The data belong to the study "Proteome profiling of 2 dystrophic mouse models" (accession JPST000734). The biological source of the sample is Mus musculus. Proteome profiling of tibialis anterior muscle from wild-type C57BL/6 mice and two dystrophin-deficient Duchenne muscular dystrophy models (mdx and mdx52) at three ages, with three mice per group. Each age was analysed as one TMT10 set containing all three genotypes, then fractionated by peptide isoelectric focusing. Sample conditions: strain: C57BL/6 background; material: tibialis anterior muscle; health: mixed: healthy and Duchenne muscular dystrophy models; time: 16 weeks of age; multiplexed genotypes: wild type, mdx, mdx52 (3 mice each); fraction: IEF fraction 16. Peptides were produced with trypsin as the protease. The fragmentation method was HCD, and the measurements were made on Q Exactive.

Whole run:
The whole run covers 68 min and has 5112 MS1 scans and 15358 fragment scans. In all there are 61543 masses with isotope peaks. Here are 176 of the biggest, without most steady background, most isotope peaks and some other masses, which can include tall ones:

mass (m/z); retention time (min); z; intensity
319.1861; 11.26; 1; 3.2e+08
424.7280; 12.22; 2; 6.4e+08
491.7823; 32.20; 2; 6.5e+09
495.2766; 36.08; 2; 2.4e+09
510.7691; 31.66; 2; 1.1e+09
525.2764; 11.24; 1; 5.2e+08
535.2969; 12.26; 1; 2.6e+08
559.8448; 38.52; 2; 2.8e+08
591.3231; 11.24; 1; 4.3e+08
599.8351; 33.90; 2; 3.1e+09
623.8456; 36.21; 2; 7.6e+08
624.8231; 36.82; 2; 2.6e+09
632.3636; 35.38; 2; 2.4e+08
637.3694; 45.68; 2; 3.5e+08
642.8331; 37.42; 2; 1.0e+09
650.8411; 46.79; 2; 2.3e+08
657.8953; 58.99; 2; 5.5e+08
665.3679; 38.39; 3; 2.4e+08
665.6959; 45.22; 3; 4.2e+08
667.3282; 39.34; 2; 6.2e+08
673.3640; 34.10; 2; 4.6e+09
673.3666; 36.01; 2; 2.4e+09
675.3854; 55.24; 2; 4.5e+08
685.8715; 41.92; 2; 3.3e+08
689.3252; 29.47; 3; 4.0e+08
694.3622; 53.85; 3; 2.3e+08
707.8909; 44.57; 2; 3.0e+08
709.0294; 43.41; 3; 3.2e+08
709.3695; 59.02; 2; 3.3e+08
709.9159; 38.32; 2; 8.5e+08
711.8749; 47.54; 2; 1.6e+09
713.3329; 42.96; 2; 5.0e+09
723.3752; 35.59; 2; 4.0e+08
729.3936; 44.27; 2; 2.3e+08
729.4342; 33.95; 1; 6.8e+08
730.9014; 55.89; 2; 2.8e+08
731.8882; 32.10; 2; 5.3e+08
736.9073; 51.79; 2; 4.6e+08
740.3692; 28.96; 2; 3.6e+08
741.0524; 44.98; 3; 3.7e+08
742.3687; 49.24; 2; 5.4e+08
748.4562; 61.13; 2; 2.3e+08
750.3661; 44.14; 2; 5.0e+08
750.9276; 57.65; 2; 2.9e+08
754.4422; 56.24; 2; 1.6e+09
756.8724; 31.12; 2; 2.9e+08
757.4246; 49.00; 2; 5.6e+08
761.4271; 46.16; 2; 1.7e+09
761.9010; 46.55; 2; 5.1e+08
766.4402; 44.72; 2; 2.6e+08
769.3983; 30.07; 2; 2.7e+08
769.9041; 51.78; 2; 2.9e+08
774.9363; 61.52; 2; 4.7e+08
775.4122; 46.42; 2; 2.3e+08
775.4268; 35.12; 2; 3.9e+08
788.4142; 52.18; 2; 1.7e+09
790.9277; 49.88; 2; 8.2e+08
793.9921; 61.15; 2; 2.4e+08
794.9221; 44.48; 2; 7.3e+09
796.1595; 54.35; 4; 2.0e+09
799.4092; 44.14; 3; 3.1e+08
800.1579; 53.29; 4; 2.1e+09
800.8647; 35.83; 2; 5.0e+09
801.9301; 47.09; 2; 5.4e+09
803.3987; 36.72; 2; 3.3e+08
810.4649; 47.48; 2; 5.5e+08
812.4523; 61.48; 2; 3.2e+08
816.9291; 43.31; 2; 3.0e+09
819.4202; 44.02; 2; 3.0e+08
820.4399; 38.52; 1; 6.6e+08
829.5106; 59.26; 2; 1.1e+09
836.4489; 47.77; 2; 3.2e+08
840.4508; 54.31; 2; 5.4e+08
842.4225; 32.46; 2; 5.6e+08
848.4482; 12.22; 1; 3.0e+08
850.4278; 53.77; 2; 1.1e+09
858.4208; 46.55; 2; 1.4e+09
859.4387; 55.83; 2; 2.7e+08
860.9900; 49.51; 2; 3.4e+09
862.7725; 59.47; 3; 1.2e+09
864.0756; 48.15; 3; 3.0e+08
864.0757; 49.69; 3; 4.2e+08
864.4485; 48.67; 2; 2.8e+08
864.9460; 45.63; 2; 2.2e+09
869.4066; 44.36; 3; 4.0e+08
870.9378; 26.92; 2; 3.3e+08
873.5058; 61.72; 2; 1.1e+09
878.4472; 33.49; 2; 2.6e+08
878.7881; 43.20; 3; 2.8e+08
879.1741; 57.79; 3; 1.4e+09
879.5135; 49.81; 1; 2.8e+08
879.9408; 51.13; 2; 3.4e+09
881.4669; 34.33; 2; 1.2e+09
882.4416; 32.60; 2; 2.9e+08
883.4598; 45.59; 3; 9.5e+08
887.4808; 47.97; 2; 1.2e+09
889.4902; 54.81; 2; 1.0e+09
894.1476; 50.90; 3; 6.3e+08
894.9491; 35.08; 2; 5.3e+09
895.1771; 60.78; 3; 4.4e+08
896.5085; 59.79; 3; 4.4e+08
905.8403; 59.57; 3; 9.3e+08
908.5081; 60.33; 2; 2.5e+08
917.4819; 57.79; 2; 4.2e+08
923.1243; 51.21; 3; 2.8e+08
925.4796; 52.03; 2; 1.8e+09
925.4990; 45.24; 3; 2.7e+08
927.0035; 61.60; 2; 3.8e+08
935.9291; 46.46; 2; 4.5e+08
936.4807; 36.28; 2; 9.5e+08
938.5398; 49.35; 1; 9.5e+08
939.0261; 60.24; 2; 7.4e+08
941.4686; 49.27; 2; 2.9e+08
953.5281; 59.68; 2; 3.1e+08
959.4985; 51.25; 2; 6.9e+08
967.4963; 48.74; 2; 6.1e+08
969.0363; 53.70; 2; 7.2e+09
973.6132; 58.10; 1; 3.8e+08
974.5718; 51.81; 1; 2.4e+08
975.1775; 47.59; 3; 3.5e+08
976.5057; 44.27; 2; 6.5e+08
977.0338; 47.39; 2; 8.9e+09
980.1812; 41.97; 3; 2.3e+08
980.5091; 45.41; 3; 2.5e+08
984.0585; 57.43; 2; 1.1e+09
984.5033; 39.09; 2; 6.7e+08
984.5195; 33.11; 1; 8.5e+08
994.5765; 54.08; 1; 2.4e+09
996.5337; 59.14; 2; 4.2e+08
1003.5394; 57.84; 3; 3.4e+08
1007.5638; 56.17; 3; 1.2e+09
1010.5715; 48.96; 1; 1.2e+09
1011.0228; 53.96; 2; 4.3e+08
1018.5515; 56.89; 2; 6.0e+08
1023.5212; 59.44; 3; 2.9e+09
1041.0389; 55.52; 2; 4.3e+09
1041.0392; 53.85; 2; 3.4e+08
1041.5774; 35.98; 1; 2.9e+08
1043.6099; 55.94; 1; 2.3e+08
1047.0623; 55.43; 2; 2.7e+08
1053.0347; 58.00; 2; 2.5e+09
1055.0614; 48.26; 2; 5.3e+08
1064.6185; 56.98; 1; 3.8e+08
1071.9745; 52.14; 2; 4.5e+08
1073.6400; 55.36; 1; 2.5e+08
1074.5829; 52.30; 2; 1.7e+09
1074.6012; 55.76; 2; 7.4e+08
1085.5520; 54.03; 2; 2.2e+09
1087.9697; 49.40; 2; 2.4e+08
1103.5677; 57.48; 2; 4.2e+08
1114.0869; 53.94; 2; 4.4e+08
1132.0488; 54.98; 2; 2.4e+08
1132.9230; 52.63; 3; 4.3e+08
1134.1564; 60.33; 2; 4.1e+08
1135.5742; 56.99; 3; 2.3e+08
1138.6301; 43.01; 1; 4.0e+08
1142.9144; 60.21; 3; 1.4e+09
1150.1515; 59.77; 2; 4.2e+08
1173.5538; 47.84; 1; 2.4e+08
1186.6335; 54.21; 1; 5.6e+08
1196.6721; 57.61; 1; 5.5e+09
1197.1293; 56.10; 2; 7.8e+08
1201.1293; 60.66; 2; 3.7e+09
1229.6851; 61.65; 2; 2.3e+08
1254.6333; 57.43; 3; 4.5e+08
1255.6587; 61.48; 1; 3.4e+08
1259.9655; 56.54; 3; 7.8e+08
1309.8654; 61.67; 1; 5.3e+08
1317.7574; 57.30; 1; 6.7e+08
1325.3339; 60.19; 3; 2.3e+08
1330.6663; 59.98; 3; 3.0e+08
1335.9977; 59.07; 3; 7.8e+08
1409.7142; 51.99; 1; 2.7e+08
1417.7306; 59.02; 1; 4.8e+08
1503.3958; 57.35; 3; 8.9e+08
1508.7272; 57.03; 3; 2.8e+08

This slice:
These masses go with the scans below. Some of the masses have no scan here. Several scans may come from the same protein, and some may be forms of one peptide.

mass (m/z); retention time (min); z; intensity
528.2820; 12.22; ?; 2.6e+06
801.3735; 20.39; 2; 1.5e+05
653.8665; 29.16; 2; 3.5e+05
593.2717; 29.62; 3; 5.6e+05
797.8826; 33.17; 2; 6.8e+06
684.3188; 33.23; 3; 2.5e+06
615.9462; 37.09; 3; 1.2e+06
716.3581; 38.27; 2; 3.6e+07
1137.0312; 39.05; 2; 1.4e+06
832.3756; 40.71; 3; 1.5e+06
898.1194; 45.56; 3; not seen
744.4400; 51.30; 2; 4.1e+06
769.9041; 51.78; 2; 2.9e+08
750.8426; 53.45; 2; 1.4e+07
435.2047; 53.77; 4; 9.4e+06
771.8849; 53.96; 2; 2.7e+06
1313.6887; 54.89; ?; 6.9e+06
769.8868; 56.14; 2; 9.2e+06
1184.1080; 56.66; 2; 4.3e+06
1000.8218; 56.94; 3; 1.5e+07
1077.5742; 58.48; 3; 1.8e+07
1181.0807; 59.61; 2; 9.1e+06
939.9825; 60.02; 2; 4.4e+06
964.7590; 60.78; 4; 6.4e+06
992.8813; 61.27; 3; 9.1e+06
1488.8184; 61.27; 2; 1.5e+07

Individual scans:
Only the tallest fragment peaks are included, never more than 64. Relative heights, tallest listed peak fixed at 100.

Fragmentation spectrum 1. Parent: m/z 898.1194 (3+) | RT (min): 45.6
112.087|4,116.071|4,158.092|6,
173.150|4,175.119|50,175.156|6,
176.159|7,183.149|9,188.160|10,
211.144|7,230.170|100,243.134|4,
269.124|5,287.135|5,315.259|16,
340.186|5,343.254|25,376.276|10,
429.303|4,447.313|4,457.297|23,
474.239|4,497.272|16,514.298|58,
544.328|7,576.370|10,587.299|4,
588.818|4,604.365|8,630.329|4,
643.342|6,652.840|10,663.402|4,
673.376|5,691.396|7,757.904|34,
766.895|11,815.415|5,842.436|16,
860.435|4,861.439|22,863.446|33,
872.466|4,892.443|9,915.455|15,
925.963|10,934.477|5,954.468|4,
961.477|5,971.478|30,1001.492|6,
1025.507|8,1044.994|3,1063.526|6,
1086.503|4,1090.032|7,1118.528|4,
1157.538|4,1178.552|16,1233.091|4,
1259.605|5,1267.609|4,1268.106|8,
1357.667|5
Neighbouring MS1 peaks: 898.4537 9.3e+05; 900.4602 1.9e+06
Rank 1: [+229.1629]-LNFSGDAEDK[+229.1629]ADEAQEPLER
Probability correct: 0.99
Source protein: Ribonuclease H2 subunit C (Rnaseh2c, Q9CQ18)
Peak labels: 112.087 [imm. R-NH3] | 158.092 [y1-NH3] | 175.119 [y1] | 183.149 [int(PL-CO)] | 211.144 [int(PL)] | 230.170 [tag ion] | 243.134 [int(LE)] | 287.135 [y2-NH3] | 315.259 [a1] | 340.186 [int(EPL)] | 343.254 [b1] | 429.303 [a2] | 457.297 [b2] | 497.272 [y4-NH3] | 514.298 [y4] | 544.328 [int(DK[+229.1629]A)] | 576.370 [a3] | 604.365 [b3] | 643.342 [y5] | 663.402 [a4] | 691.396 [b4] | 757.904 [y11 2+] | 815.415 [y12 2+] | 842.436 [y7] | 861.439 [b12 2+] | 863.446 [b6] | 892.443 [precursor-NH3 3+] | 915.455 [y14 2+] | 925.963 [b13 2+] | 934.477 [b7] | 961.477 [b14 2+] | 971.478 [y8] | 1001.492 [y16 2+] | 1025.507 [b15 2+] | 1044.994 [y17 2+] | 1063.526 [b8] | 1086.503 [y9] | 1090.032 [b16 2+] | 1118.528 [y18 2+] | 1157.538 [y10] | 1178.552 [b9]

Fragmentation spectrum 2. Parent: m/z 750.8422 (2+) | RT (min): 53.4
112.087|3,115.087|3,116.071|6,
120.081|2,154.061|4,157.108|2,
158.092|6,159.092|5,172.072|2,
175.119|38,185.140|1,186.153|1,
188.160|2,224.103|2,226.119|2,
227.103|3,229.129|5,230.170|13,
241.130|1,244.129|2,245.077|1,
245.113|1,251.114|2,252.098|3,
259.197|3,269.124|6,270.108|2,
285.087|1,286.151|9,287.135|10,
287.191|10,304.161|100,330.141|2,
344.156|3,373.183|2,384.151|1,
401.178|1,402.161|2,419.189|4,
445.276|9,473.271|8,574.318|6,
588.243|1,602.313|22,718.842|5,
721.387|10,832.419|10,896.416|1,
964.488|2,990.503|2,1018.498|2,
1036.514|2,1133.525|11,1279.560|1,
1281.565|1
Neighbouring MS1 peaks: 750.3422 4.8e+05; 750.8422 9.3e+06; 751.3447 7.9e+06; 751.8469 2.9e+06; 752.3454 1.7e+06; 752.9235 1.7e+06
Rank 1: [+229.1629]-GWEFM[+15.9949]WN[+0.9840]ER
Probability correct: 0.99
Source protein: Creatine kinase S-type, mitochondrial (Ckmt2, Q6P8J7) (or a close relative)
Peak labels: 112.087 [imm. R-NH3] | 120.081 [imm. F] | 157.108 [y1-H2O] | 158.092 [y1-NH3] | 159.092 [imm. W] | 175.119 [y1] | 230.170 [tag ion] | 245.077 [int(N[+0.9840]E)] | 259.197 [a1] | 286.151 [y2-H2O] | 287.135 [y2-NH3] | 287.191 [b1] | 304.161 [y2] | 401.178 [y3-H2O] | 402.161 [y3-NH3] | 419.189 [y3] | 445.276 [a2] | 473.271 [b2] | 574.318 [a3] | 588.243 [y4-NH3] | 602.313 [b3] | 718.842 [precursor-CH4SO 2+] | 832.419 [b5-CH4SO] | 896.416 [b5] | 1018.498 [b6-CH4SO] | 1133.525 [b7-CH4SO]

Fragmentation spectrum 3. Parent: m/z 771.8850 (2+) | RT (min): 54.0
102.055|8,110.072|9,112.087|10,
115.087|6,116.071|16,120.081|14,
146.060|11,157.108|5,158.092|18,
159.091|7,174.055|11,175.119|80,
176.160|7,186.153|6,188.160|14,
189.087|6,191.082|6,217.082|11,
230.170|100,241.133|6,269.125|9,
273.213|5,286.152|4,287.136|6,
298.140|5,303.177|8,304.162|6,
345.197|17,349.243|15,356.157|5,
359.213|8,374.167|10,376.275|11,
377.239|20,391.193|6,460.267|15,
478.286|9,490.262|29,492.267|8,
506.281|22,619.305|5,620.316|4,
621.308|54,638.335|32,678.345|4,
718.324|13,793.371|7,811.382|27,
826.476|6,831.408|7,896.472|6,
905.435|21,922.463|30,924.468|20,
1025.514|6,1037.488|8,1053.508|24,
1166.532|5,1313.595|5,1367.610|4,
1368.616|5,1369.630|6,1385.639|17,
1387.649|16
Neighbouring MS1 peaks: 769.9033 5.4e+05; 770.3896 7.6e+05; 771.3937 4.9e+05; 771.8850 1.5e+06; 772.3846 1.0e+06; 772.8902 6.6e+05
Rank 1: [+229.1629]-FEDW[+3.9949]LEVSER
Probability correct: 0.90
Source protein: Nesprin-1 (Syne1, Q6ZWR6)
Peak labels: 102.055 [imm. E] | 112.087 [imm. R-NH3] | 120.081 [imm. F] | 157.108 [y1-H2O] | 158.092 [y1-NH3] | 159.091 [imm. W] | 175.119 [y1] | 189.087 [int(SE-CO)] | 217.082 [int(SE)] | 230.170 [tag ion] | 286.152 [y2-H2O] | 287.136 [y2-NH3] | 304.162 [y2] | 349.243 [a1] | 374.167 [y3-NH3] | 377.239 [b1] | 391.193 [y3] | 478.286 [a2] | 490.262 [y4] | 506.281 [b2] | 619.305 [y5] | 621.308 [b3] | 793.371 [b4-H2O] | 811.382 [b4] | 896.472 [a5] | 905.435 [y7-NH3] | 922.463 [y7] | 924.468 [b5] | 1025.514 [a6] | 1037.488 [y8] | 1053.508 [b6] | 1166.532 [y9]

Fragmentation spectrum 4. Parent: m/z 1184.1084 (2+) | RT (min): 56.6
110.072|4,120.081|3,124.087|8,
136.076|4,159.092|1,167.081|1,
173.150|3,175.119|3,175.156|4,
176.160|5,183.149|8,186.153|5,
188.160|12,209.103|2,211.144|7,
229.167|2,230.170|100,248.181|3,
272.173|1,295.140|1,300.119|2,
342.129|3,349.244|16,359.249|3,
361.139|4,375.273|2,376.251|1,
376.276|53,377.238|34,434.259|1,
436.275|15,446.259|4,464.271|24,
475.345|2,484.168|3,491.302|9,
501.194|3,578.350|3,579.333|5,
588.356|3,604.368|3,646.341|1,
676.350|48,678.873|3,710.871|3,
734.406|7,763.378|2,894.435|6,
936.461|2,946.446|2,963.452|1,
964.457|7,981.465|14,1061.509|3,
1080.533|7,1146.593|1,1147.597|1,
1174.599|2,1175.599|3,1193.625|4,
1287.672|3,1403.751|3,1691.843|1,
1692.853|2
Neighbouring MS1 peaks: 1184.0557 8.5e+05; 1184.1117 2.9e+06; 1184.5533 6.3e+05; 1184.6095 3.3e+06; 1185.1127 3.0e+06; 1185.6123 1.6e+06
Rank 1: [+229.1629]-FSPN[+0.9840]SSNPIIVSC[+57.0215]GWDK[+229.1629]
Probability correct: 0.98
Source protein: Small ribosomal subunit protein RACK1 (Rack1, P68040)
Peak labels: 120.081 [imm. F] | 159.092 [imm. W] | 183.149 [int(PI-CO)] | 211.144 [int(PI)] | 230.170 [tag ion] | 300.119 [int(SPN[+0.9840])] | 349.244 [a1] | 359.249 [y1-NH3] | 376.276 [y1] | 377.238 [b1] | 436.275 [a2] | 446.259 [b2-H2O] | 464.271 [b2] | 491.302 [y2] | 501.194 [int(PN[+0.9840]SSN)] | 676.350 [b4] | 734.406 [y4] | 763.378 [b5] | 894.435 [y5] | 936.461 [a7] | 946.446 [b7-H2O] | 963.452 [y6-H2O] | 964.457 [b7] | 981.465 [y6] | 1061.509 [b8] | 1080.533 [y7] | 1146.593 [a9] | 1147.597 [a9 isotope] | 1174.599 [b9] | 1175.599 [precursor-NH3 2+] | 1193.625 [y8] | 1287.672 [b10] | 1403.751 [y10]

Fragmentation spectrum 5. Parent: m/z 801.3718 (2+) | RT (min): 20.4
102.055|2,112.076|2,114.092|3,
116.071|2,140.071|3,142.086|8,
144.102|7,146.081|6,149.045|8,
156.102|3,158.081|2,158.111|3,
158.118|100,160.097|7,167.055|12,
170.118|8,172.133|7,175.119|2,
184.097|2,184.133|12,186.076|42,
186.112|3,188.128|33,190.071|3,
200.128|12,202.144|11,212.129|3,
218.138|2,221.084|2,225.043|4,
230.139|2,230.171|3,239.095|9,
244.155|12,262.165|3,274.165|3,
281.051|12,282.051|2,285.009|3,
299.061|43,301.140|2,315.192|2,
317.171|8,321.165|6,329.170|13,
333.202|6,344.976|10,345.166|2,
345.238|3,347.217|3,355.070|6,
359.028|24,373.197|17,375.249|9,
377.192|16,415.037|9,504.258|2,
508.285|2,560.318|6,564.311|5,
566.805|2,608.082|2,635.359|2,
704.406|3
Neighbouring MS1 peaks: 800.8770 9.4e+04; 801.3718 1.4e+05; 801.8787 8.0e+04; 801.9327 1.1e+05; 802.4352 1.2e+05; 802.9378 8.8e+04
Rank 1: no peptide assigned

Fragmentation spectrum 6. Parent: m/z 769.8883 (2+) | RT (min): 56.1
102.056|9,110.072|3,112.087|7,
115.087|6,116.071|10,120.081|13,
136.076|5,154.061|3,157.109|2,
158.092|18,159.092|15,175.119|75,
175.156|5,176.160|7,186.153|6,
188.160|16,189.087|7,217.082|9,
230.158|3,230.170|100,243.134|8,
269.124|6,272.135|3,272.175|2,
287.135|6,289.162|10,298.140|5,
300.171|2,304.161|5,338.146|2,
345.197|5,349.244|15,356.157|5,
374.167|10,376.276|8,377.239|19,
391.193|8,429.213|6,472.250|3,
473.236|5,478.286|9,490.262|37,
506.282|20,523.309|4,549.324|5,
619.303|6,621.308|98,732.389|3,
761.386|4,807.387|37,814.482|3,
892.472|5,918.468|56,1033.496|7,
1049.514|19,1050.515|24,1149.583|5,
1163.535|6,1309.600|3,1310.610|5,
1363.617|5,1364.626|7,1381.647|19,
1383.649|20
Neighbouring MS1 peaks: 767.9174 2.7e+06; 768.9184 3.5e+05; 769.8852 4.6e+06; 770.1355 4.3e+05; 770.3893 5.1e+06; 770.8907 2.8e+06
Against scan 3, this peptide measures about 3.99 Da lighter. The peaks in common include scan 3's b1, b2, b3, y1, y2, y3, y4 and y5. Shifted by that mass: scan 3's b4 to 807.387, b6 to 1049.514, y7 to 918.468, y8 to 1033.496.
Rank 1: [+229.1629]-FEDWLEVSER
Probability correct: 0.99
Source protein: Nesprin-1 (Syne1, Q6ZWR6)
Peak labels: 102.056 [imm. E] | 112.087 [imm. R-NH3] | 120.081 [imm. F] | 157.109 [y1-H2O] | 158.092 [y1-NH3] | 159.092 [imm. W] | 175.119 [y1] | 189.087 [int(SE-CO)] | 217.082 [int(SE)] | 230.170 [tag ion] | 243.134 [int(LE)] | 272.175 [int(WL-CO)] | 287.135 [y2-NH3] | 300.171 [int(WL)] | 304.161 [y2] | 349.244 [a1] | 374.167 [y3-NH3] | 377.239 [b1] | 391.193 [y3] | 429.213 [int(WLE)] | 472.250 [y4-H2O] | 473.236 [y4-NH3] | 478.286 [a2] | 490.262 [y4] | 506.282 [b2] | 619.303 [y5] | 621.308 [b3] | 732.389 [y6] | 807.387 [b4] | 918.468 [y7] | 1033.496 [y8] | 1049.514 [b6] | 1050.515 [b6 isotope]

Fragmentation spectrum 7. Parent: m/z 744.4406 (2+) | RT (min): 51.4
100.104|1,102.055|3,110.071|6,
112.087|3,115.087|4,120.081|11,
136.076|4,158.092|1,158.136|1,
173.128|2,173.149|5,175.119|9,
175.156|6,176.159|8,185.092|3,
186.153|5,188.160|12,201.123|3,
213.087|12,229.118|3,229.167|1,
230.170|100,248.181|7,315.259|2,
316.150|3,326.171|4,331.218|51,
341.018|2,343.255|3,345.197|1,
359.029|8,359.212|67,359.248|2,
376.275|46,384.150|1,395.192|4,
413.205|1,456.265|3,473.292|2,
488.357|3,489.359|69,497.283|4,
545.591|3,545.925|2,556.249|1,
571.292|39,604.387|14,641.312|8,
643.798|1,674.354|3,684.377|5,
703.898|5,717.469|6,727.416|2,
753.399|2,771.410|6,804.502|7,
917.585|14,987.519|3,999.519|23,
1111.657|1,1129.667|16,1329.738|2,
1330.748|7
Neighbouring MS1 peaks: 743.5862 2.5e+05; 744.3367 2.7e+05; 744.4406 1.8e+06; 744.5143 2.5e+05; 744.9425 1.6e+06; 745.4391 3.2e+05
Rank 1: [+229.1629]-EPDLSLDIK[+229.1629]
Probability correct: 0.99
Source protein: Major urinary protein 3 (Mup3, P04939)
Peak labels: 102.055 [imm. E] | 173.128 [int(LS-CO)] | 185.092 [int(PD-CO)] | 201.123 [int(LS)] | 213.087 [int(PD)] | 229.118 [int(DL)] | 230.170 [tag ion] | 316.150 [int(DLS)] | 326.171 [int(PDL)] | 331.218 [a1] | 359.212 [b1] | 359.248 [y1-NH3] | 376.275 [y1] | 413.205 [int(PDLS)] | 456.265 [b2] | 489.359 [y2] | 571.292 [b3] | 604.387 [y3] | 641.312 [int(PDLSLD)] | 684.377 [b4] | 717.469 [y4] | 753.399 [b5-H2O] | 771.410 [b5] | 804.502 [y5] | 917.585 [y6] | 999.519 [b7] | 1111.657 [y8-H2O] | 1129.667 [y8]

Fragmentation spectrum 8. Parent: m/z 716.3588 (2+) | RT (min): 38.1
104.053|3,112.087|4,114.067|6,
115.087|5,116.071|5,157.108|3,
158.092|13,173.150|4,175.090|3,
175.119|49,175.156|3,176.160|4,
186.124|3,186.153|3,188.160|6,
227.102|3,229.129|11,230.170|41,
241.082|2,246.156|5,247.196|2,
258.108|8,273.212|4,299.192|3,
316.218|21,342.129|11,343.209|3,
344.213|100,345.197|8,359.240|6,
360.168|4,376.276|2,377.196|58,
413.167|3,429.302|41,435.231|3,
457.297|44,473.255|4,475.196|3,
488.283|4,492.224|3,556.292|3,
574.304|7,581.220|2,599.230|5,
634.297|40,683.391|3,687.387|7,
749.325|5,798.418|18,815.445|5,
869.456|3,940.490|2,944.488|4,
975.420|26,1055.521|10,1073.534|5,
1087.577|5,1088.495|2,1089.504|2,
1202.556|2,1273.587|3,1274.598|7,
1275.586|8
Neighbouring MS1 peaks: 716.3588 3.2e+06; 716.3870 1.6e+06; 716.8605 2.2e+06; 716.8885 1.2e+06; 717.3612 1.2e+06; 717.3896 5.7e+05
Rank 1: [+229.1629]-NIPEDAADMAR
Probability correct: 0.99
Source protein: Bifunctional purine biosynthesis protein ATIC (Atic, Q9CWJ9)
Peak labels: 104.053 [imm. M] | 112.087 [imm. R-NH3] | 157.108 [y1-H2O] | 158.092 [y1-NH3] | 175.119 [y1] | 227.102 [int(PE)] | 229.129 [y2-NH3] | 230.170 [tag ion] | 246.156 [y2] | 258.108 [int(DAA)] | 316.218 [a1] | 342.129 [int(PED)] | 344.213 [b1] | 360.168 [y3-NH3] | 377.196 [y3] | 413.167 [int(PEDA)] | 429.302 [a2] | 457.297 [b2] | 475.196 [y4-NH3] | 492.224 [y4] | 599.230 [int(PEDAAD)] | 634.297 [y6] | 683.391 [b4] | 749.325 [y7] | 798.418 [b5] | 869.456 [b6] | 940.490 [b7] | 975.420 [y9] | 1055.521 [b8] | 1088.495 [y10] | 1089.504 [y10 isotope]
Apparently also in the isolation window: [+229.1629]-DQTLQEELAR (2+, m/z 716.39): 359.240 [y3] | 473.255 [b2] | 488.283 [y4] | 574.304 [b3] | 687.387 [b4] | 815.445 [b5] | 944.488 [b6] | 1073.534 [b7] | 1087.577 [y9]

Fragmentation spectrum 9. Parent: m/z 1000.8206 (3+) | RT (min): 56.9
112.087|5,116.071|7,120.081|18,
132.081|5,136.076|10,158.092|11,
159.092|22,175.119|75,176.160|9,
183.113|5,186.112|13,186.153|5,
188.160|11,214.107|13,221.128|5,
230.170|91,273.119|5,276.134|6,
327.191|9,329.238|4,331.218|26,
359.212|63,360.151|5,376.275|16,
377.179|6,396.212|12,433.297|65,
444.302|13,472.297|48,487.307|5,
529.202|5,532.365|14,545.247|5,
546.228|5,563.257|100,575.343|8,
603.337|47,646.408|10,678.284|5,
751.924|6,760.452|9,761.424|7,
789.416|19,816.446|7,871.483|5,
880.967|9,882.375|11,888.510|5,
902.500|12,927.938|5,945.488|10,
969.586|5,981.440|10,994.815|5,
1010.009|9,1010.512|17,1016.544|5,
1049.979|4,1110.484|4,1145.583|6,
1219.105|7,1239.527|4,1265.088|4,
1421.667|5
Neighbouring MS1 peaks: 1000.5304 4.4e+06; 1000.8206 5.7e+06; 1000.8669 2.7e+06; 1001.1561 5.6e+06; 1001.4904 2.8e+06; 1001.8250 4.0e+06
Rank 1: [+229.1629]-ELMWLNEK[+229.1629]EEEEVGFDWSDR as its M+1 isotope
Probability correct: 0.99
Source protein: Plectin (Plec, Q9QXS1)
Peak labels: 112.087 [imm. R-NH3] | 120.081 [imm. F] | 158.092 [y1-NH3] | 159.092 [imm. W] | 175.119 [y1] | 230.170 [tag ion] | 273.119 [y2-NH3] | 331.218 [a1] | 359.212 [b1] | 360.151 [y3-NH3] | 377.179 [y3] | 444.302 [a2] | 472.297 [b2] | 487.307 [int(EK[+229.1629])] | 545.247 [y4-H2O] | 546.228 [y4-NH3] | 563.257 [y4] | 575.343 [a3] | 603.337 [b3] | 678.284 [y5] | 751.924 [b8 2+] | 761.424 [a4] | 789.416 [b4] | 816.446 [b9 2+] | 880.967 [b10 2+] | 882.375 [y7] | 902.500 [b5] | 927.938 [y13 2+] | 945.488 [b11 2+] | 981.440 [y8] | 994.815 [precursor-NH3 3+] | 1010.009 [b12 2+] | 1010.512 [b12 2+ isotope] | 1016.544 [b6] | 1110.484 [y9] | 1145.583 [b7] | 1219.105 [b16 2+] | 1239.527 [y10]

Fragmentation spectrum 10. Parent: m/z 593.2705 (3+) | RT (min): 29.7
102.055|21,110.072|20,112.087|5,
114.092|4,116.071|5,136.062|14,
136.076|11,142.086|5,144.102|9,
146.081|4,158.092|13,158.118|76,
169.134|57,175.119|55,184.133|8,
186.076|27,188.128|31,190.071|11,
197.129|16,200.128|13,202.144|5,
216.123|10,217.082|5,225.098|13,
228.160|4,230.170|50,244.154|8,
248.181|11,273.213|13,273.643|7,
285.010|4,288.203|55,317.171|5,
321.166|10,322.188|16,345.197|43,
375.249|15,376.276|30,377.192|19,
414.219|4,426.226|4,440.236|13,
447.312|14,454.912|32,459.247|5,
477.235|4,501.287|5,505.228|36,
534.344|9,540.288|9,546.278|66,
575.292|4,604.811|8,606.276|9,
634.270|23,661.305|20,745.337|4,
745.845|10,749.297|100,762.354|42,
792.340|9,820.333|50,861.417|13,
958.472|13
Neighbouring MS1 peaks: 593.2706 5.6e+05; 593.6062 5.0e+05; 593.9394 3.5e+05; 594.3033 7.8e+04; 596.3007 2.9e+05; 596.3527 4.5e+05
Rank 1: [+229.1629]-DC[+57.0215]EDAPVTDSHFR
Probability correct: 0.99
Source protein: Cartilage intermediate layer protein 2 (Cilp2, D3Z7H8)
Peak labels: 102.055 [imm. E] | 110.072 [imm. H] | 112.087 [imm. R-NH3] | 158.092 [y1-NH3] | 169.134 [int(PV-CO)] | 175.119 [y1] | 197.129 [int(PV)] | 217.082 [int(TD)] | 225.098 [int(SH)] | 230.170 [tag ion] | 273.643 [y4 2+] | 322.188 [y2] | 345.197 [b1] | 459.247 [y3] | 477.235 [a2] | 505.228 [b2] | 546.278 [y4] | 606.276 [a3] | 634.270 [b3] | 661.305 [y5] | 749.297 [b4] | 762.354 [y6] | 792.340 [a5] | 820.333 [b5] | 861.417 [y7] | 958.472 [y8]

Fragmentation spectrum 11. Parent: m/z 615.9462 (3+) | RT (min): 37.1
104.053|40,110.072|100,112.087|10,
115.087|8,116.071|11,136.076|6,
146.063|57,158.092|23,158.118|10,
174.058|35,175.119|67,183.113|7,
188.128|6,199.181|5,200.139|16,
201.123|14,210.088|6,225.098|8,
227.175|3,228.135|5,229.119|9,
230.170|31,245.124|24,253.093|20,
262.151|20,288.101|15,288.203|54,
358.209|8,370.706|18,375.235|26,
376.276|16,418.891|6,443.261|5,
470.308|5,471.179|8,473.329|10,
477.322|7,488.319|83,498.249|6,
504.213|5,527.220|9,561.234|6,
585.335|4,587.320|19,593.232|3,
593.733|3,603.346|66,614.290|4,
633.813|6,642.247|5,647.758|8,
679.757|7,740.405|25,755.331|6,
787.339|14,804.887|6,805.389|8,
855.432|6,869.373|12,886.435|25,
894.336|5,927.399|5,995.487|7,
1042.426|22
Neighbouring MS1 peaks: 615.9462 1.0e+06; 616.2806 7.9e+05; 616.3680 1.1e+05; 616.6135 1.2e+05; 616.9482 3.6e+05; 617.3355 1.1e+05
Rank 1: [+42.0106]-MNLDRDGM[+15.9949]DHDIISR
Probability correct: 0.99
Source protein: Schwannomin interacting protein 1 (Schip1, S4R1J0)
Peak labels: 104.053 [imm. M] | 110.072 [imm. H] | 112.087 [imm. R-NH3] | 146.063 [a1] | 158.092 [y1-NH3] | 174.058 [b1] | 175.119 [y1] | 183.113 [int(IS-H2O)] | 199.181 [int(II-CO)] | 200.139 [int(NL-CO)] | 201.123 [int(IS)] | 225.098 [int(DH-CO)] | 227.175 [int(II)] | 228.135 [int(NL)] | 229.119 [int(LD)] | 245.124 [y2-NH3] | 253.093 [int(DH)] | 262.151 [y2] | 288.101 [b2] | 358.209 [y3-NH3] | 370.706 [y6 2+] | 375.235 [y3] | 470.308 [y4-H2O] | 488.319 [y4] | 585.335 [y5-H2O] | 603.346 [y5] | 679.757 [b11 2+] | 740.405 [y6] | 787.339 [b6] | 855.432 [y7] | 927.399 [b8-CH4SO] | 995.487 [y9-CH4SO] | 1042.426 [b9-CH4SO]

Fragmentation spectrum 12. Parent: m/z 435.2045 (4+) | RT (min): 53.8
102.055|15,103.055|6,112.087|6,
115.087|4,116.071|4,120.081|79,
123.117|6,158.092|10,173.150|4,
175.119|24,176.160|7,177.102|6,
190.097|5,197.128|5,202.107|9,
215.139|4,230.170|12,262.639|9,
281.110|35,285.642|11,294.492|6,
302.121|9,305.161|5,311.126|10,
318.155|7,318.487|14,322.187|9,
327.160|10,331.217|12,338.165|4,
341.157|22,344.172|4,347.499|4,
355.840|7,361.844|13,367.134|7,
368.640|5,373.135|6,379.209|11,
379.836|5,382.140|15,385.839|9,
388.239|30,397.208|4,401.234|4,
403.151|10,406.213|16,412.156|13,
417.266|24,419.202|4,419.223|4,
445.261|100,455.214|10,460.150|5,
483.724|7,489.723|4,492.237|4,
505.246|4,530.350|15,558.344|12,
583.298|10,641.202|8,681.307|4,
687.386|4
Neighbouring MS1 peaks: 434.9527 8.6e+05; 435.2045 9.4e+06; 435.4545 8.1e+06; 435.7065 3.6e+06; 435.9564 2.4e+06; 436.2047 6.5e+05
Rank 1: [+229.1629]-TGGLEIDSDFGGFR, carrying a calcium ion in place of two protons (+37.947 Da) at an undetermined site
Probability correct: 0.90
Source protein: Apoptosis-inducing factor 1, mitochondrial (Aifm1, Q9Z0X1)
Peak labels: 102.055 [imm. E] | 112.087 [imm. R-NH3] | 120.081 [imm. F] | 158.092 [y1-NH3] | 175.119 [y1] | 230.170 [tag ion] | 305.161 [y2-NH3] | 322.187 [y2] | 331.217 [b1] | 368.640 [y6 2+] | 379.209 [y3] | 388.239 [b2] | 403.151 [y7-H2O 2+] | 412.156 [y7 2+] | 417.266 [a3] | 419.202 [y4-NH3] | 445.261 [b3] | 530.350 [a4] | 558.344 [b4] | 583.298 [y5] | 687.386 [b5]

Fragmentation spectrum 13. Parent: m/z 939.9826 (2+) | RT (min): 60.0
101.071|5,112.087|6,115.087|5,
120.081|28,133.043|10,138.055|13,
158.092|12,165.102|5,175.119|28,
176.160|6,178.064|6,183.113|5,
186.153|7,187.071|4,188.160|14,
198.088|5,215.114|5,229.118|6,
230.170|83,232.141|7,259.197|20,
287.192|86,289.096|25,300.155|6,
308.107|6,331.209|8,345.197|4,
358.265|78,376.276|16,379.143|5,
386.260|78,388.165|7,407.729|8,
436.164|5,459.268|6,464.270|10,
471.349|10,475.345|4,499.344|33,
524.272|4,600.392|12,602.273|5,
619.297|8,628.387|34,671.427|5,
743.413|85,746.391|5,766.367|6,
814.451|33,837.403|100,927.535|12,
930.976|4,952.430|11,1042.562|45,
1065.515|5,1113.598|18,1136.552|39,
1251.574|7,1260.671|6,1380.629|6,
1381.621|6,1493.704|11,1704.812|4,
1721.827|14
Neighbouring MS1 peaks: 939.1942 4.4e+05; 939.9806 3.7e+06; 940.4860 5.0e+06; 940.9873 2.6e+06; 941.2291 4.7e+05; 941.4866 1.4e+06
Rank 1: [+229.1629]-GVLEDALDAFC[+57.0215]QVGR
Probability correct: 0.99
Source protein: Solute carrier family 35 member F6 (Slc35f6, Q8VE96)
Peak labels: 101.071 [imm. Q] | 112.087 [imm. R-NH3] | 120.081 [imm. F] | 133.043 [imm. C(cam)] | 158.092 [y1-NH3] | 175.119 [y1] | 187.071 [int(DA)] | 215.114 [y2-NH3] | 229.118 [int(LD)] | 230.170 [tag ion] | 232.141 [y2] | 259.197 [a1] | 287.192 [b1] | 289.096 [int(C[+57.0215]Q)] | 300.155 [int(DAL)] | 308.107 [int(FC[+57.0215])] | 331.209 [y3] | 358.265 [a2] | 379.143 [int(AFC[+57.0215])] | 386.260 [b2] | 388.165 [int(C[+57.0215]QV)] | 436.164 [int(FC[+57.0215]Q)] | 459.268 [y4] | 471.349 [a3] | 499.344 [b3] | 600.392 [a4] | 602.273 [y5-NH3] | 619.297 [y5] | 628.387 [b4] | 743.413 [b5] | 766.367 [y6] | 814.451 [b6] | 837.403 [y7] | 927.535 [b7] | 930.976 [precursor-H2O 2+] | 952.430 [y8] | 1042.562 [b8] | 1065.515 [y9] | 1113.598 [b9] | 1136.552 [y10] | 1251.574 [y11] | 1260.671 [b10] | 1380.629 [y12] | 1381.621 [y12 isotope] | 1493.704 [y13]

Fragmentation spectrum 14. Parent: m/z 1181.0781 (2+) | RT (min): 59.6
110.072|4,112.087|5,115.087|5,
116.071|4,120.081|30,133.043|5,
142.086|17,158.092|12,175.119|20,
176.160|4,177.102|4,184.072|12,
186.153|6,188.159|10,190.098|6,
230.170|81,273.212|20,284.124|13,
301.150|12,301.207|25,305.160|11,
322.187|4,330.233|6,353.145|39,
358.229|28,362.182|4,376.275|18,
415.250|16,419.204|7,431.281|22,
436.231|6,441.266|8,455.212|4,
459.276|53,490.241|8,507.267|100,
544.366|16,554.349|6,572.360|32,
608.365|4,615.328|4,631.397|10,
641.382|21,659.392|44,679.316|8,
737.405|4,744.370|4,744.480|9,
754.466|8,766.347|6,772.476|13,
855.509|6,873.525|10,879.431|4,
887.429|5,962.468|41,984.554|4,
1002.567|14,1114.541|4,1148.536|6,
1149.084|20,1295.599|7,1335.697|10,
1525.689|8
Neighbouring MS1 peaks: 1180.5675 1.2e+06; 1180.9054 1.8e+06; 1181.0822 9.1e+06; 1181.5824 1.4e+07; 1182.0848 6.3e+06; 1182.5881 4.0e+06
Rank 1: [+229.1629]-AGTLSITEFADM[+15.9949]LSGN[+0.9840]AGGFR
Probability correct: 0.99
Source protein: Plectin (Plec, Q9QXS1)
Peak labels: 112.087 [imm. R-NH3] | 120.081 [imm. F] | 158.092 [y1-NH3] | 175.119 [y1] | 230.170 [tag ion] | 273.212 [a1] | 301.207 [b1] | 305.160 [y2-NH3] | 322.187 [y2] | 330.233 [a2] | 358.229 [b2] | 362.182 [y3-NH3] | 419.204 [y4-NH3] | 431.281 [a3] | 436.231 [y4] | 441.266 [b3-H2O] | 459.276 [b3] | 490.241 [y5-NH3] | 507.267 [y5] | 544.366 [a4] | 554.349 [b4-H2O] | 572.360 [b4] | 631.397 [a5] | 641.382 [b5-H2O] | 659.392 [b5] | 679.316 [y7] | 744.480 [a6] | 754.466 [b6-H2O] | 766.347 [y8] | 772.476 [b6] | 855.509 [b7-H2O] | 873.525 [b7] | 879.431 [y9] | 962.468 [y10-CH4SO] | 984.554 [b8-H2O] | 1002.567 [b8] | 1148.536 [y12-CH4SO] | 1149.084 [precursor-CH4SO 2+] | 1295.599 [y13-CH4SO] | 1335.697 [b11] | 1525.689 [y15-CH4SO]

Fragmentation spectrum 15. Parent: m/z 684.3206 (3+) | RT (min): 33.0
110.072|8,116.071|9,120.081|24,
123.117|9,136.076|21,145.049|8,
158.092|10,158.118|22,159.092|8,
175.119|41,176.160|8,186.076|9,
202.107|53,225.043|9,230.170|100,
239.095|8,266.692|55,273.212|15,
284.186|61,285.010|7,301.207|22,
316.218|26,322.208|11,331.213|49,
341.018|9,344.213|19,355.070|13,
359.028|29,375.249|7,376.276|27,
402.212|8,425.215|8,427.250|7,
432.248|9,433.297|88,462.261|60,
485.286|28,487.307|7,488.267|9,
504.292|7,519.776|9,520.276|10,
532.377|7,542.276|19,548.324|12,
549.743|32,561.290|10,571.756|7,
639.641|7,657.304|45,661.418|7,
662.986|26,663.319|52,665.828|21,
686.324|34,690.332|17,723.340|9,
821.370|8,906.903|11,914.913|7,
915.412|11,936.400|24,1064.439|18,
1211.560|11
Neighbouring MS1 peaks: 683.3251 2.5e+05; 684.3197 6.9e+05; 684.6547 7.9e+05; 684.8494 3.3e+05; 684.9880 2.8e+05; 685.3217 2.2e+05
Rank 1: [+229.1629]-NM[+15.9949]DDYEDFDEK[+229.1629]R
Probability correct: 0.99
Source protein: G-protein coupled receptor-associated protein LMBRD2 (Lmbrd2, Q8C561)
Peak labels: 120.081 [imm. F] | 136.076 [imm. Y] | 158.092 [y1-NH3] | 175.119 [y1] | 230.170 [tag ion] | 266.692 [y2 2+] | 316.218 [a1] | 322.208 [y3-H2O 2+] | 331.213 [y3 2+] | 344.213 [b1] | 427.250 [b2-CH4SO] | 462.261 [y5 2+] | 519.776 [y6 2+] | 520.276 [y6 2+ isotope] | 532.377 [y2] | 542.276 [b3-CH4SO] | 657.304 [b4-CH4SO] | 661.418 [y3] | 662.986 [precursor-CH4SO 3+] | 663.319 [precursor-CH4SO 3+ isotope] | 665.828 [y8 2+] | 723.340 [y9 2+] | 1064.439 [b7-CH4SO]

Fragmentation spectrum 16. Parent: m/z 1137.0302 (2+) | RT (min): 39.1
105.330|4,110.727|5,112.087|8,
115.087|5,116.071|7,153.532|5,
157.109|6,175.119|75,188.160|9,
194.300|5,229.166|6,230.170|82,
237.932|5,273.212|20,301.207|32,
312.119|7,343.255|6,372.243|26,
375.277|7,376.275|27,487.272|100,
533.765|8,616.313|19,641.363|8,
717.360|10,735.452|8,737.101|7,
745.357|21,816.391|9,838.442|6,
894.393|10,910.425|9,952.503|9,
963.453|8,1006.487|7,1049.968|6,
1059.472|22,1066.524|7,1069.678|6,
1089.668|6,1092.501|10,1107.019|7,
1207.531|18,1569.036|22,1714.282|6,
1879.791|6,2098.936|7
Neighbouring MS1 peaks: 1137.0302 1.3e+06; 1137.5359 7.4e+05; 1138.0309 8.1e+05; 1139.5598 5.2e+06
Rank 1: [+229.1629]-AADEEAFEDNSEEYIRR
Probability correct: 0.99
Source protein: Exportin-2 (Cse1l, Q9ERK4)
Peak labels: 112.087 [imm. R-NH3] | 157.109 [y1-H2O] | 175.119 [y1] | 230.170 [tag ion] | 273.212 [a1] | 301.207 [b1] | 372.243 [b2] | 487.272 [b3] | 533.765 [y8 2+] | 616.313 [b4] | 717.360 [a5] | 745.357 [b5] | 816.391 [b6] | 963.453 [b7] | 1049.968 [b16 2+] | 1066.524 [y8] | 1092.501 [b8] | 1207.531 [b9] | 2098.936 [b16]

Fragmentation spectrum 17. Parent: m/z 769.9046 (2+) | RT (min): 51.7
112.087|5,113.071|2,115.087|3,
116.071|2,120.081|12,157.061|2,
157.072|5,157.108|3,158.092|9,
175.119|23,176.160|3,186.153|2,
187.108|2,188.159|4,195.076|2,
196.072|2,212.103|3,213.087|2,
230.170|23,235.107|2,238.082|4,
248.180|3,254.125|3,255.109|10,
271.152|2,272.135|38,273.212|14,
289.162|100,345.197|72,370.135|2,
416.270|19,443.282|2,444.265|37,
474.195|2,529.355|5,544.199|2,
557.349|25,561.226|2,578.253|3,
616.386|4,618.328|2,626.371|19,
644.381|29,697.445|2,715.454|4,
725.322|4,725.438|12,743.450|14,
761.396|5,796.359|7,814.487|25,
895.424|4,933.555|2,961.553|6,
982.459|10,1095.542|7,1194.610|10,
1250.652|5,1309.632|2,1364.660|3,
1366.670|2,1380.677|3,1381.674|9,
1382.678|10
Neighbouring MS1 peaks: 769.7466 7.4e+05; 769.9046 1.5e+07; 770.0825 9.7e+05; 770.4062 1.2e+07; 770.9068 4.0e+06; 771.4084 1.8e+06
Rank 1: [+229.1629]-DVLSVAFSSDNR
Probability correct: 0.99
Source protein: Small ribosomal subunit protein RACK1 (Rack1, P68040)
Peak labels: 112.087 [imm. R-NH3] | 120.081 [imm. F] | 157.108 [y1-H2O] | 158.092 [y1-NH3] | 175.119 [y1] | 187.108 [int(SV)] | 230.170 [tag ion] | 235.107 [int(FS)] | 271.152 [y2-H2O] | 272.135 [y2-NH3] | 289.162 [y2] | 345.197 [b1] | 416.270 [a2] | 444.265 [b2] | 474.195 [y4-NH3] | 529.355 [a3] | 557.349 [b3] | 561.226 [y5-NH3] | 578.253 [y5] | 616.386 [a4] | 626.371 [b4-H2O] | 644.381 [b4] | 715.454 [a5] | 725.322 [y6] | 725.438 [b5-H2O] | 743.450 [b5] | 761.396 [precursor-NH3 2+] | 796.359 [y7] | 814.487 [b6] | 895.424 [y8] | 933.555 [a7] | 961.553 [b7] | 982.459 [y9] | 1095.542 [y10] | 1194.610 [y11] | 1250.652 [b10]

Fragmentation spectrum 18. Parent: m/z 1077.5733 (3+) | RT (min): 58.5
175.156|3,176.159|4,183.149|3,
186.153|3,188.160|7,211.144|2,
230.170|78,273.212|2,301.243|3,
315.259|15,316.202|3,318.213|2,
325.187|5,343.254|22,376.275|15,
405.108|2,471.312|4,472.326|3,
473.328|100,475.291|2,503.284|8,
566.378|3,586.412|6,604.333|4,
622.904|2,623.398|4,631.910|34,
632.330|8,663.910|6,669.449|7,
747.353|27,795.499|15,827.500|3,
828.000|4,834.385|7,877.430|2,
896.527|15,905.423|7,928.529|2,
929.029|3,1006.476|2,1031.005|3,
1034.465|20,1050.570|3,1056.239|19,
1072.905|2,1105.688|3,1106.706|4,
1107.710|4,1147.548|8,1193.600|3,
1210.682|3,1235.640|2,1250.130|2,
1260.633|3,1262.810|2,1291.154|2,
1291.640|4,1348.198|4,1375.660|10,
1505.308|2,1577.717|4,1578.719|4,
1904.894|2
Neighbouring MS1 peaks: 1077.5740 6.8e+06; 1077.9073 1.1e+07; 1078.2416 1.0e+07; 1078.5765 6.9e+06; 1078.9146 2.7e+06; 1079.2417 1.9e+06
Rank 1: [+229.1629]-IC[+57.0215]EDSAEILDSDVLDRPLNIM[+15.9949]IPK[+229.1629]
Probability correct: 0.99
Source protein: Transportin-1 (Tnpo1, Q8BFY9)
Peak labels: 183.149 [int(PL-CO)] | 211.144 [int(PL)] | 230.170 [tag ion] | 315.259 [a1] | 325.187 [int(PLN)] | 343.254 [b1] | 376.275 [y1] | 405.108 [int(C[+57.0215]ED)] | 473.328 [y2] | 475.291 [a2] | 503.284 [b2] | 586.412 [y3] | 604.333 [a3] | 631.910 [y9-CH4SO 2+] | 632.330 [b3] | 663.910 [y9 2+] | 669.449 [y4-CH4SO] | 747.353 [b4] | 795.499 [y12-CH4SO 2+] | 827.500 [y12 2+] | 828.000 [y12 2+ isotope] | 834.385 [b5] | 877.430 [a6] | 896.527 [y14-CH4SO 2+] | 905.423 [b6] | 928.529 [y14 2+] | 929.029 [y14 2+ isotope] | 1006.476 [a7] | 1031.005 [b16 2+] | 1034.465 [b7] | 1056.239 [precursor-CH4SO 3+] | 1106.706 [y8-CH4SO] | 1107.710 [y8-CH4SO isotope] | 1147.548 [b8] | 1260.633 [b9] | 1262.810 [y9-CH4SO] | 1375.660 [b10] | 1577.717 [b12] | 1578.719 [b12 isotope] | 1904.894 [b15]

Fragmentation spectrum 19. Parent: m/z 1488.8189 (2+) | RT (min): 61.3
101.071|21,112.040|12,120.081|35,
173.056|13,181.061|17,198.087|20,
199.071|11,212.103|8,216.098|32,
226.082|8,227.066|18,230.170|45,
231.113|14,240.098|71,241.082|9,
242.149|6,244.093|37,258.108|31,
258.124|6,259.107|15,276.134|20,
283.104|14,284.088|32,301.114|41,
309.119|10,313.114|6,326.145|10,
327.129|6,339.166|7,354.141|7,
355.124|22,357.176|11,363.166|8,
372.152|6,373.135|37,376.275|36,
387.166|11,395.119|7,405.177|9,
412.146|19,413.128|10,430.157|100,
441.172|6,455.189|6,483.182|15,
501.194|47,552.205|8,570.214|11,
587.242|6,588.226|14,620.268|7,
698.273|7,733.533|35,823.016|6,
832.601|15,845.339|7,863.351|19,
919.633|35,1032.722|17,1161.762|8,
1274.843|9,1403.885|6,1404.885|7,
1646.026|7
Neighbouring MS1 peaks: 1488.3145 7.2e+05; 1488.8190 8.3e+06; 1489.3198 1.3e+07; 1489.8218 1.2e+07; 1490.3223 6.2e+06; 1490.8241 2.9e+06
Rank 1: [+42.0106]-SQDGASQFQEVILQELELSVK[+229.1629]K[+229.1629]
Probability correct: 0.99
Source protein: UTP--glucose-1-phosphate uridylyltransferase (Ugp2, Q91ZJ5)
Peak labels: 101.071 [imm. Q] | 120.081 [imm. F] | 173.056 [int(DG)] | 198.087 [int(SQ-H2O)] | 216.098 [int(SQ)] | 230.170 [tag ion] | 240.098 [b2-H2O] | 241.082 [b2-NH3] | 242.149 [int(LQ)] | 244.093 [int(QD)] | 258.108 [b2] | 276.134 [int(QF)] | 301.114 [int(QDG)] | 339.166 [int(QEV-H2O)] | 355.124 [b3-H2O] | 357.176 [int(QEV)] | 363.166 [int(SQF)] | 372.152 [int(QDGA)] | 373.135 [b3] | 376.275 [y1] | 387.166 [int(FQE-H2O)] | 405.177 [int(FQE)] | 412.146 [b4-H2O] | 413.128 [b4-NH3] | 430.157 [b4] | 483.182 [b5-H2O] | 501.194 [b5] | 570.214 [b6-H2O] | 588.226 [b6] | 698.273 [b7-H2O] | 733.533 [y2] | 832.601 [y3] | 845.339 [b8-H2O] | 863.351 [b8] | 919.633 [y4] | 1032.722 [y5] | 1161.762 [y6] | 1274.843 [y7] | 1403.885 [y8] | 1404.885 [y8 isotope]

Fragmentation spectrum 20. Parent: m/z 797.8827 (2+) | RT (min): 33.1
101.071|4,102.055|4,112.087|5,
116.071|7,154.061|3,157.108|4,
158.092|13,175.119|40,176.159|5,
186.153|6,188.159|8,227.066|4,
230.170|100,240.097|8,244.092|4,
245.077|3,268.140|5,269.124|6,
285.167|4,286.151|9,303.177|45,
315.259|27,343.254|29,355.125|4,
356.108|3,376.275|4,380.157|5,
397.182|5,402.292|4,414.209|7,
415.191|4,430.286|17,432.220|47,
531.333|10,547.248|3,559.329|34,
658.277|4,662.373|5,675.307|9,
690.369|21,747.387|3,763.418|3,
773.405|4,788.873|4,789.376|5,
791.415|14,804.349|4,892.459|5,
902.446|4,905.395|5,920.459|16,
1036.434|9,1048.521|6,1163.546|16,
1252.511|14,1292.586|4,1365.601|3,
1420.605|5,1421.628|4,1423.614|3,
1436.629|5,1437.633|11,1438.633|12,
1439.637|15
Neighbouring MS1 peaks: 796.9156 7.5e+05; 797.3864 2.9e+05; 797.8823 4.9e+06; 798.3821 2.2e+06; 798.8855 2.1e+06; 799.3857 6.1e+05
Rank 1: [+229.1629]-LSEMTEQDQ[+0.9840]QR
Probability correct: 0.99
Source protein: Creatine kinase S-type, mitochondrial (Ckmt2, Q6P8J7)
Peak labels: 101.071 [imm. Q] | 102.055 [imm. E] | 112.087 [imm. R-NH3] | 157.108 [y1-H2O] | 158.092 [y1-NH3] | 175.119 [y1] | 230.170 [tag ion] | 244.092 [int(QD)] | 245.077 [int(DQ[+0.9840])] | 285.167 [y2-H2O] | 286.151 [y2-NH3] | 303.177 [y2] | 315.259 [a1] | 343.254 [b1] | 402.292 [a2] | 414.209 [y3-H2O] | 415.191 [y3-NH3] | 430.286 [b2] | 432.220 [y3] | 531.333 [a3] | 547.248 [y4] | 559.329 [b3] | 658.277 [y5-NH3] | 662.373 [a4] | 675.307 [y5] | 690.369 [b4] | 763.418 [a5] | 773.405 [b5-H2O] | 788.873 [precursor-H2O 2+] | 789.376 [precursor-NH3 2+] | 791.415 [b5] | 804.349 [y6] | 892.459 [a6] | 902.446 [b6-H2O] | 905.395 [y7] | 920.459 [b6] | 1036.434 [y8] | 1048.521 [b7] | 1163.546 [b8] | 1252.511 [y10] | 1292.586 [b9]

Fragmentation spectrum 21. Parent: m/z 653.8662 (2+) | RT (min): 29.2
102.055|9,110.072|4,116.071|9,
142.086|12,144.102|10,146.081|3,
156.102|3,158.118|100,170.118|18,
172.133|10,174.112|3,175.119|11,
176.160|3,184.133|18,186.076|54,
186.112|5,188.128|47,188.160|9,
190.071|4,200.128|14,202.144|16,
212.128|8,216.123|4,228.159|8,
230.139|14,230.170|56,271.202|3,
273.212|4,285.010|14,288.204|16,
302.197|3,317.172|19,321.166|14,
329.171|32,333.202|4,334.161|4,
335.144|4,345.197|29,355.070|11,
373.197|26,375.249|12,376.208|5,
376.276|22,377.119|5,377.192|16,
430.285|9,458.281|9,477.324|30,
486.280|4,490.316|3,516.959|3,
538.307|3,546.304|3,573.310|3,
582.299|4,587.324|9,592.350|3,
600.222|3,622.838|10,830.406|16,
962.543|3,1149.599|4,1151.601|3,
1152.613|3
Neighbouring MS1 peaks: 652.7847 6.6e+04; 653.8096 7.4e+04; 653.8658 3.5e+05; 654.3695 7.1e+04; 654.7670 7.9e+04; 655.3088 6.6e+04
Rank 1: [+229.1629]-DLEQDTK[+229.1629]
Probability correct: 0.98
Source protein: Unconventional myosin-IXa (Myo9a, Q8C170)
Peak labels: 102.055 [imm. E] | 230.170 [tag ion] | 345.197 [b1] | 376.276 [y1] | 430.285 [a2] | 458.281 [b2] | 477.324 [y2] | 587.324 [b3] | 592.350 [y3] | 830.406 [b5] | 962.543 [y6]

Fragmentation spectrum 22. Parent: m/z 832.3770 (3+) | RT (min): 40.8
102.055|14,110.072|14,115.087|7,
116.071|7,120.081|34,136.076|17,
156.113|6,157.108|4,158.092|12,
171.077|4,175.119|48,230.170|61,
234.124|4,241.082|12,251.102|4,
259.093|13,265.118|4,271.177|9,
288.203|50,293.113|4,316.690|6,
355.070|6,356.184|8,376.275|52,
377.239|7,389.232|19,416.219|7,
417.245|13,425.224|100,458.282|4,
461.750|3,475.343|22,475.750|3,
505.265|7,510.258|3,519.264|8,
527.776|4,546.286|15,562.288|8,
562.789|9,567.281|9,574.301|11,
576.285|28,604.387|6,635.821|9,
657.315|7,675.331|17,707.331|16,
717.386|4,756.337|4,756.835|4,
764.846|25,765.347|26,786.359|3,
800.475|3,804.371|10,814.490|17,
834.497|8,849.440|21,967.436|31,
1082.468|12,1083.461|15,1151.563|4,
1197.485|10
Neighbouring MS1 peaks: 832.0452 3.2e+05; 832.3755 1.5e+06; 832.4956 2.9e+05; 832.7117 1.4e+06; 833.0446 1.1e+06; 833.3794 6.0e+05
Rank 1: [+229.1629]-FRGSGDTSNFDDYEEEEIR
Probability correct: 0.99
Source protein: cAMP-dependent protein kinase catalytic subunit beta (Prkacb, P68181)
Peak labels: 102.055 [imm. E] | 120.081 [imm. F] | 136.076 [imm. Y] | 157.108 [y1-H2O] | 158.092 [y1-NH3] | 175.119 [y1] | 230.170 [tag ion] | 241.082 [int(EE-H2O)] | 259.093 [int(EE)] | 265.118 [int(YE-CO)] | 271.177 [y2-NH3] | 288.203 [y2] | 293.113 [int(YE)] | 377.239 [b1] | 416.219 [b6-H2O 2+] | 417.245 [y3] | 425.224 [b6 2+] | 475.750 [b7 2+] | 510.258 [b8-H2O 2+] | 519.264 [b8 2+] | 546.286 [y4] | 567.281 [b9-H2O 2+] | 576.285 [b9 2+] | 657.315 [y5-H2O] | 675.331 [y5] | 707.331 [b11 2+] | 717.386 [b5-NH3] | 756.337 [b12-NH3 2+] | 756.835 [b12-NH3 2+ isotope] | 764.846 [b12 2+] | 765.347 [b12 2+ isotope] | 786.359 [y6-H2O] | 804.371 [y6] | 849.440 [b6] | 967.436 [y7] | 1082.468 [y8] | 1151.563 [b9] | 1197.485 [y9]

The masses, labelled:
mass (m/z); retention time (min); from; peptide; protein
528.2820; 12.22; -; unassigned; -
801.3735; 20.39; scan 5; unassigned; -
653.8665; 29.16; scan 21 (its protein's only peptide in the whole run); [+229.1629]-DLEQDTK[+229.1629]; Myo9a (rests on one peptide)
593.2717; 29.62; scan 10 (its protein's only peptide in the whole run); [+229.1629]-DC[+57.0215]EDAPVTDSHFR; Cilp2 (rests on one peptide)
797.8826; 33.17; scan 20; [+229.1629]-LSEMTEQDQ[+0.9840]QR; Ckmt2
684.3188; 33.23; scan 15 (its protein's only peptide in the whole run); [+229.1629]-NM[+15.9949]DDYEDFDEK[+229.1629]R; Lmbrd2 (rests on one peptide)
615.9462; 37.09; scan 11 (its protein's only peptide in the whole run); [+42.0106]-MNLDRDGM[+15.9949]DHDIISR; Schip1 (rests on one peptide)
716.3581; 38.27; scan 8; [+229.1629]-NIPEDAADMAR; Atic
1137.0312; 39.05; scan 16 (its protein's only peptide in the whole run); [+229.1629]-AADEEAFEDNSEEYIRR; Cse1l (rests on one peptide)
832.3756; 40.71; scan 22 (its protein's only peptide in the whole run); [+229.1629]-FRGSGDTSNFDDYEEEEIR; Prkacb (rests on one peptide)
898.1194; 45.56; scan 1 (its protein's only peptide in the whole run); [+229.1629]-LNFSGDAEDK[+229.1629]ADEAQEPLER; Rnaseh2c (rests on one peptide)
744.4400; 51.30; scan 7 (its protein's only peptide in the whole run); [+229.1629]-EPDLSLDIK[+229.1629]; Mup3 (rests on one peptide)
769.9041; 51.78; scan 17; [+229.1629]-DVLSVAFSSDNR; Rack1
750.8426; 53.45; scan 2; [+229.1629]-GWEFM[+15.9949]WN[+0.9840]ER; Ckmt2 (or a close relative)
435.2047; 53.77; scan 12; [+229.1629]-TGGLEIDSDFGGFR with a calcium ion in place of two protons (+37.947 Da); the site is not settled; Aifm1
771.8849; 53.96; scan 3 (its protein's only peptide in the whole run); [+229.1629]-FEDW[+3.9949]LEVSER; Syne1 (rests on one peptide)
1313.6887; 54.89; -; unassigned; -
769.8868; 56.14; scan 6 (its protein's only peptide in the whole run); [+229.1629]-FEDWLEVSER; Syne1 (rests on one peptide)
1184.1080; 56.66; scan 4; [+229.1629]-FSPN[+0.9840]SSNPIIVSC[+57.0215]GWDK[+229.1629]; Rack1
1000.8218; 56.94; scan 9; [+229.1629]-ELMWLNEK[+229.1629]EEEEVGFDWSDR as its M+1 isotope; Plec
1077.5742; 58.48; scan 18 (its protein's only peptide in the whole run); [+229.1629]-IC[+57.0215]EDSAEILDSDVLDRPLNIM[+15.9949]IPK[+229.1629]; Tnpo1 (rests on one peptide)
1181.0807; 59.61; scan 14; [+229.1629]-AGTLSITEFADM[+15.9949]LSGN[+0.9840]AGGFR; Plec
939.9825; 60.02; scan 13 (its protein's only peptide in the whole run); [+229.1629]-GVLEDALDAFC[+57.0215]QVGR; Slc35f6 (rests on one peptide)
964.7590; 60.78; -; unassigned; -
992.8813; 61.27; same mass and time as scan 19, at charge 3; [+42.0106]-SQDGASQFQEVILQELELSVK[+229.1629]K[+229.1629]; Ugp2
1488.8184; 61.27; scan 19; [+42.0106]-SQDGASQFQEVILQELELSVK[+229.1629]K[+229.1629]; Ugp2

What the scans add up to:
- Scans 2 and 20: 2 peptides of Creatine kinase S-type, mitochondrial (Ckmt2, Q6P8J7). These scans cover residues 210-220 and 302-310 of its 419 residues. 1 of the peptides could also come from a close relative.
- Scans 4 and 17: 2 peptides of Small ribosomal subunit protein RACK1 (Rack1, P68040). These scans cover residues 107-118 and 156-172 of its 317 residues.
- Scans 9 and 14: 2 peptides of Plectin (Plec, Q9QXS1). These scans cover residues 773-792 and 4368-4388 of its 4691 residues.